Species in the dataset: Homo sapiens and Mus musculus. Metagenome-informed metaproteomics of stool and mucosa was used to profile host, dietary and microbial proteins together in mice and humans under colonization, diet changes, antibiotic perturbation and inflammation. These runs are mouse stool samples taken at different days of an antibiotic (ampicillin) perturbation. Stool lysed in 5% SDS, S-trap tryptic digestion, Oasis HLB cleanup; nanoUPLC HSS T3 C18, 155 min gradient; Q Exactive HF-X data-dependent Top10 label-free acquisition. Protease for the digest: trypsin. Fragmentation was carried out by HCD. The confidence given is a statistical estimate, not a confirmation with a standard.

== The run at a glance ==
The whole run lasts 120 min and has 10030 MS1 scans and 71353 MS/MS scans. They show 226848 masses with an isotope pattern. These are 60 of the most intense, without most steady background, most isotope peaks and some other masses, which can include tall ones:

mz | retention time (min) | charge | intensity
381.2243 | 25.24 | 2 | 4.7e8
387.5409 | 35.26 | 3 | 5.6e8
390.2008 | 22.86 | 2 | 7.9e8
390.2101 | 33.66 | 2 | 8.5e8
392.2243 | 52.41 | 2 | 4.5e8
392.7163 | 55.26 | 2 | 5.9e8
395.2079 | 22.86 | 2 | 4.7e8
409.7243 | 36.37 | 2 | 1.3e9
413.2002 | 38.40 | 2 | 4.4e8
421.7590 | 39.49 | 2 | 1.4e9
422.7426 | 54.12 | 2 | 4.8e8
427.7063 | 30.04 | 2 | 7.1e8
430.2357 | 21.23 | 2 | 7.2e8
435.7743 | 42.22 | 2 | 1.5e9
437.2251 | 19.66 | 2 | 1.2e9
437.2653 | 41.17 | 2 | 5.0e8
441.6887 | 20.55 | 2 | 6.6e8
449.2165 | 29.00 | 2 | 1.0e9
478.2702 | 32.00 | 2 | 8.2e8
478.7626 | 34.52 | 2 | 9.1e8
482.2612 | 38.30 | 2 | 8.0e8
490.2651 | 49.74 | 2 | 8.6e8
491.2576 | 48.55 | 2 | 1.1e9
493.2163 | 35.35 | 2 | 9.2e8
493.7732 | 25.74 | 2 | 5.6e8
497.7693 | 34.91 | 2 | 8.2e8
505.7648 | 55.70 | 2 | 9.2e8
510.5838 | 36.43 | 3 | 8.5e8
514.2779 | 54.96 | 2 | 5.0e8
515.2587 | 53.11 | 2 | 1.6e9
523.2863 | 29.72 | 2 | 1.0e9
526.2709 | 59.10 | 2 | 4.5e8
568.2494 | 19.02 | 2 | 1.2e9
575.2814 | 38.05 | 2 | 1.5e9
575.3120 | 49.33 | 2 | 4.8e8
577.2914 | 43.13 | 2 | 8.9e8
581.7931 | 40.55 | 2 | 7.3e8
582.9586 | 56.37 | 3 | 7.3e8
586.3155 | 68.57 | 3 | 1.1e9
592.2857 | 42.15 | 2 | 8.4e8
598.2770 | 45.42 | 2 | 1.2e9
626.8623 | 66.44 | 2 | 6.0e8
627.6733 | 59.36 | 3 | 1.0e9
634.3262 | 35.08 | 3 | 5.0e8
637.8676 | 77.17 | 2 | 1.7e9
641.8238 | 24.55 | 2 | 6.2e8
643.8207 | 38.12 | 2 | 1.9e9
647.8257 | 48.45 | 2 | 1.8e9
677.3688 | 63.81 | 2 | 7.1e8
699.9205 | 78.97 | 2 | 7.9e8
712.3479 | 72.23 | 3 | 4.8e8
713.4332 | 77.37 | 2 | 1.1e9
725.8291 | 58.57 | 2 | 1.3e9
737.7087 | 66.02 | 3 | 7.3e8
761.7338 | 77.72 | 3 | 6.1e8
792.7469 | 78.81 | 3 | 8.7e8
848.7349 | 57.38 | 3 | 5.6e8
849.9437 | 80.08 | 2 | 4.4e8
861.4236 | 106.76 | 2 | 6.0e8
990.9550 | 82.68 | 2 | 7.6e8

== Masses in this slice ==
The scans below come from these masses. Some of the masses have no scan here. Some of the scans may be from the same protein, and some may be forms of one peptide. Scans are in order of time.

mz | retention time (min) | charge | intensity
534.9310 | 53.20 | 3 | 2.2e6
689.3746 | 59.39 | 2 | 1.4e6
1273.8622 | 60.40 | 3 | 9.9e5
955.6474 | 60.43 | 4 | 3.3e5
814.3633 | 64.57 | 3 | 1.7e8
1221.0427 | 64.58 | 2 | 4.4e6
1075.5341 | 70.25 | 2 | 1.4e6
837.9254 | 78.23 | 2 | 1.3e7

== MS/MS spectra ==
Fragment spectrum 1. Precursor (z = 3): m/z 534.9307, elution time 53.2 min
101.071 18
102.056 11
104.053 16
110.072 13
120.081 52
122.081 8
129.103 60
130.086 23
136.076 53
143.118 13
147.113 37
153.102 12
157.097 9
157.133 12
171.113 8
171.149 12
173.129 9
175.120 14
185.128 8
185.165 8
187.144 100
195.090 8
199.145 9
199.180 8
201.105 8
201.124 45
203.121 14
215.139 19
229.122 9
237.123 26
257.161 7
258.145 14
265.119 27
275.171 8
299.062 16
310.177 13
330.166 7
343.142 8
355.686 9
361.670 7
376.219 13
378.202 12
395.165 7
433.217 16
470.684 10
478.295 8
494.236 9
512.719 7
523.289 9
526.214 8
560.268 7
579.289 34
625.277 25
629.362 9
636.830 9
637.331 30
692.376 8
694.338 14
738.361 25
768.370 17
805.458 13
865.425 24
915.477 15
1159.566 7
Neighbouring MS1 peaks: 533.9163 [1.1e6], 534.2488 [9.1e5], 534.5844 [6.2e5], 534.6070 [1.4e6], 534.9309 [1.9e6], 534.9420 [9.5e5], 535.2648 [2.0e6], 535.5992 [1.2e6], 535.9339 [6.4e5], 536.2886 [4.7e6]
Annotated peaks:
147.113,y1
275.171,y2
376.219,y3
523.289,y4
637.331,y5
768.370,y6
865.425,y7
433.217,y7++
625.277,b6
738.361,b7
129.103,y1-H2O
130.086,y1-NH3
257.161,y2-H2O
258.145,y2-NH3
203.121,a2
343.142,int PMN
395.165,int GHEA
101.071,immonium Q
102.056,immonium E
104.053,immonium M
110.072,immonium H
120.081,immonium F
Call: MVGHEALPMNFTQK
Reliability: 0.99
Other candidates: none found
Protein: Ig-like domain-containing protein (Q9DCD9, Mus musculus)

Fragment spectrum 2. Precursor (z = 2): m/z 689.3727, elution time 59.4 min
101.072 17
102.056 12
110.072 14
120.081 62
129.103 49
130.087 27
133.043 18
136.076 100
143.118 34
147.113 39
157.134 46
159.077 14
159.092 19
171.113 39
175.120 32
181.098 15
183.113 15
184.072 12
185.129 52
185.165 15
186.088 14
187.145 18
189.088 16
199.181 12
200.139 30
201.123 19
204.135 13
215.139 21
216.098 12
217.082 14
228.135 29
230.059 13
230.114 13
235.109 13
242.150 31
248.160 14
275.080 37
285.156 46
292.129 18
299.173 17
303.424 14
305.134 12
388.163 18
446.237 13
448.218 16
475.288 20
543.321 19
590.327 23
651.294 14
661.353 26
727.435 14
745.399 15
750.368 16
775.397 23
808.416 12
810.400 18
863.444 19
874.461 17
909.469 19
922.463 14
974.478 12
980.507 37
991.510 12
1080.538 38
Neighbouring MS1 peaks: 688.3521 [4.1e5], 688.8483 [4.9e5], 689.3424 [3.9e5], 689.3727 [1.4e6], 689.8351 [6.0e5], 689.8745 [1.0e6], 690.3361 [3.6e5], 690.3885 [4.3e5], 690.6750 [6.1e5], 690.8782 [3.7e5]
Annotated peaks:
147.113,y1
204.135,y2
810.400,y7
909.469,y8
980.507,y9
171.113,b2
285.156,b3
129.103,y1-H2O
130.087,y1-NH3
446.237,y8-H2O++
143.118,a2
299.173,int NIA
102.056,immonium E
136.076,immonium Y
Call: GINIAVVNYETGK
Reliability: 0.99
Other candidates: none found
Protein: Protein FAM3B (Fam3b, Q9D309, Mus musculus)

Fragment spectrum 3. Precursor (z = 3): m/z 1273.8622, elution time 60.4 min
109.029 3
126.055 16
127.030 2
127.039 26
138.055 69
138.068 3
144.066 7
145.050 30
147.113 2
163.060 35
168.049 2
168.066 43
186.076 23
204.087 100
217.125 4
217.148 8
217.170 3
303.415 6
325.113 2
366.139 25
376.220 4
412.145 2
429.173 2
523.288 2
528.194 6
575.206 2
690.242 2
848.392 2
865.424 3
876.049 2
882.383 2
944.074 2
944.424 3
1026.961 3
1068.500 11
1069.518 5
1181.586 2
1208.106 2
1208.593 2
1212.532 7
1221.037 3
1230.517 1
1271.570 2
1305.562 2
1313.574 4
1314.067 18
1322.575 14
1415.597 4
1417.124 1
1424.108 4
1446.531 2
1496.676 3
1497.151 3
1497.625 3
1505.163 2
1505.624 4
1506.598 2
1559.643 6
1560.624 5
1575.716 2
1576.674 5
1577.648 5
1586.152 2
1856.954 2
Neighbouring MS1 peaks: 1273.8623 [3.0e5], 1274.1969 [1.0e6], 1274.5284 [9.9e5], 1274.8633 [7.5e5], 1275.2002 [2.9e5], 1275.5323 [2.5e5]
Annotated peaks:
147.113,y1
376.220,y3
523.288,y4
865.424,y7
429.173,b4
848.392,y7-NH3
412.145,b4-NH3
575.206,b5-NH3
1446.531,b13-NH3
138.055,HexNAc fragment
144.066,HexNAc fragment
168.066,HexNAc-2H2O
186.076,HexNAc-H2O
204.087,HexNAc
366.139,HexHexNAc
528.194,Hex2HexNAc
1221.037,Y0++
1322.575,Y1++
1424.108,Y2++
Call: QGDQYSC[+57.0215]MVGHEALPMNFTQK with an N-glycan of about 1379 Da, composition not settled
Reliability: 0.90
Other candidates: none found
Protein: Ig-like domain-containing protein (Q9DCD9, Mus musculus)

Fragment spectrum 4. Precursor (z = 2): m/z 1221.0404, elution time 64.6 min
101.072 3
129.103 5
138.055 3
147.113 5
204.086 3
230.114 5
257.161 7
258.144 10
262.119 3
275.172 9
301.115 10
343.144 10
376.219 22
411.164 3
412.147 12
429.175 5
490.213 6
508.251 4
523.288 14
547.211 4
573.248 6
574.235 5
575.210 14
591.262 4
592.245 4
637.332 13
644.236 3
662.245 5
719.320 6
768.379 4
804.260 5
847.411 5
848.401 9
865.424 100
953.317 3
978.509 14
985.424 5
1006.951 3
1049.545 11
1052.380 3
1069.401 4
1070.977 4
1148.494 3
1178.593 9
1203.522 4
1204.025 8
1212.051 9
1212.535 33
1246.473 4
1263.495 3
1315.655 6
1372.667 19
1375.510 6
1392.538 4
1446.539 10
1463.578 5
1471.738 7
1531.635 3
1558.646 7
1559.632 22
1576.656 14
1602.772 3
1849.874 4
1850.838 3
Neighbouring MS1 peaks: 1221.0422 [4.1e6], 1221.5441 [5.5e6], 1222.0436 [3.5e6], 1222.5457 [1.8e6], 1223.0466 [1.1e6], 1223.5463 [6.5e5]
Against scan 1, the neutral mass is about 838.30 Da heavier. Shared peaks include that scan's y1, y2, y3, y4, y5, y6 and y7. Shifted by that mass: scan 1's b6 to 1463.578 (b13 here), b7 to 1576.656 (b14 here).
Annotated peaks:
147.113,y1
275.172,y2
376.219,y3
523.288,y4
637.332,y5
768.379,y6
865.424,y7
978.509,y8
1049.545,y9
1178.593,y10
1315.655,y11
1372.667,y12
1471.738,y13
1602.772,y14
1849.874,y16
1006.951,y17++
1070.977,y18++
301.115,b3
429.175,b4
592.245,b5
1069.401,b9
1263.495,b11
1392.538,b12
1463.578,b13
1576.656,b14
129.103,y1-H2O
257.161,y2-H2O
258.144,y2-NH3
847.411,y7-H2O
848.401,y7-NH3
1148.494,y20-NH3++
411.164,b4-H2O
412.147,b4-NH3
574.235,b5-H2O
575.210,b5-NH3
662.245,b6-NH3
953.317,b8-NH3
1052.380,b9-NH3
1246.473,b11-NH3
1375.510,b12-NH3
1446.539,b13-NH3
1558.646,b14-H2O
1559.632,b14-NH3
101.072,a1
1212.051,precursor-H2O++
1212.535,precursor-NH3++
230.114,int TQ
262.119,int NF
343.144,int PMN
490.213,int PMNF
591.262,int PMNFT
719.320,int PMNFTQ
Call: QGDQYSC[+57.0215]MVGHEALPMNFTQK
Reliability: 0.99
Other candidates: none found
Protein: Ig-like domain-containing protein (Q9DCD9, Mus musculus)

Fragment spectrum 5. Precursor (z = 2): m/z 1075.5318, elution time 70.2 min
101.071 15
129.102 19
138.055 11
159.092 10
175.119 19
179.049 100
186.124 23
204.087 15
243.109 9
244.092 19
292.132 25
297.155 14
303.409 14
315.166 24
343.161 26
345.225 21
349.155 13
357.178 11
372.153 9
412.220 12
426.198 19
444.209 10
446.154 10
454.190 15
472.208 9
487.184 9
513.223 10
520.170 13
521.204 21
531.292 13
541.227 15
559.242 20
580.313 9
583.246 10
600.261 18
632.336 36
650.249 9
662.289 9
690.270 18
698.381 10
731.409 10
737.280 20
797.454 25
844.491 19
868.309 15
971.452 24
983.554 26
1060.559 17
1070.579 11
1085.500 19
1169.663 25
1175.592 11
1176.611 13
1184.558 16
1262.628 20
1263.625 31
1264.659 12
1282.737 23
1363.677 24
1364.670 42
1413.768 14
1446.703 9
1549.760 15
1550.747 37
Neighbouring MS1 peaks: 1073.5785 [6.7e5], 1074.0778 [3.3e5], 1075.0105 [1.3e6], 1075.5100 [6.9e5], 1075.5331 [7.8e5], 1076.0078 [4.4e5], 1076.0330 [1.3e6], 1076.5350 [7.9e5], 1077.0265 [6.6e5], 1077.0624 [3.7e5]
Annotated peaks:
179.049,y1
292.132,y2
349.155,y3
521.204,y5
650.249,y6
737.280,y7
868.309,y8
698.381,b7
797.454,b8
983.554,b10
1070.579,b11
1169.663,b12
1282.737,b13
1413.768,b14
297.155,int TNV-H2O
315.166,int TNV
343.161,int GDGI
412.220,int PTNV
Call: LSGKPTNVSVSVIMSEGDGIC[+57.0215]
Reliability: 0.99
Other candidates: none found
Protein: Ig-like domain-containing protein (Q9DCD9, Mus musculus)

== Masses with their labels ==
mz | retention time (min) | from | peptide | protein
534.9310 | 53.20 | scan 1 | MVGHEALPMNFTQK | Ig-like domain-containing protein (Q9DCD9)
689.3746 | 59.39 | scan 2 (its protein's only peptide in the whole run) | GINIAVVNYETGK | Fam3b (rests on one peptide)
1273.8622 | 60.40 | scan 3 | QGDQYSC[+57.0215]MVGHEALPMNFTQK carrying about 1379 Da of N-glycan of unsettled composition | Ig-like domain-containing protein (Q9DCD9)
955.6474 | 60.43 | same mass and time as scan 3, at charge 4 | QGDQYSC[+57.0215]MVGHEALPMNFTQK carrying about 1379 Da of N-glycan of unsettled composition | Ig-like domain-containing protein (Q9DCD9)
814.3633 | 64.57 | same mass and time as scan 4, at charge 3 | QGDQYSC[+57.0215]MVGHEALPMNFTQK | Ig-like domain-containing protein (Q9DCD9)
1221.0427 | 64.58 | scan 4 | QGDQYSC[+57.0215]MVGHEALPMNFTQK | Ig-like domain-containing protein (Q9DCD9)
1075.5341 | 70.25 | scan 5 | LSGKPTNVSVSVIMSEGDGIC[+57.0215] | Ig-like domain-containing protein (Q9DCD9)
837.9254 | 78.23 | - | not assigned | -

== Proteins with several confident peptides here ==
- Scans 1, 3, 4 and 5: 3 peptides of Ig-like domain-containing protein (Q9DCD9, Mus musculus). These scans cover residues 380-400 and 405-425 of its 426 residues.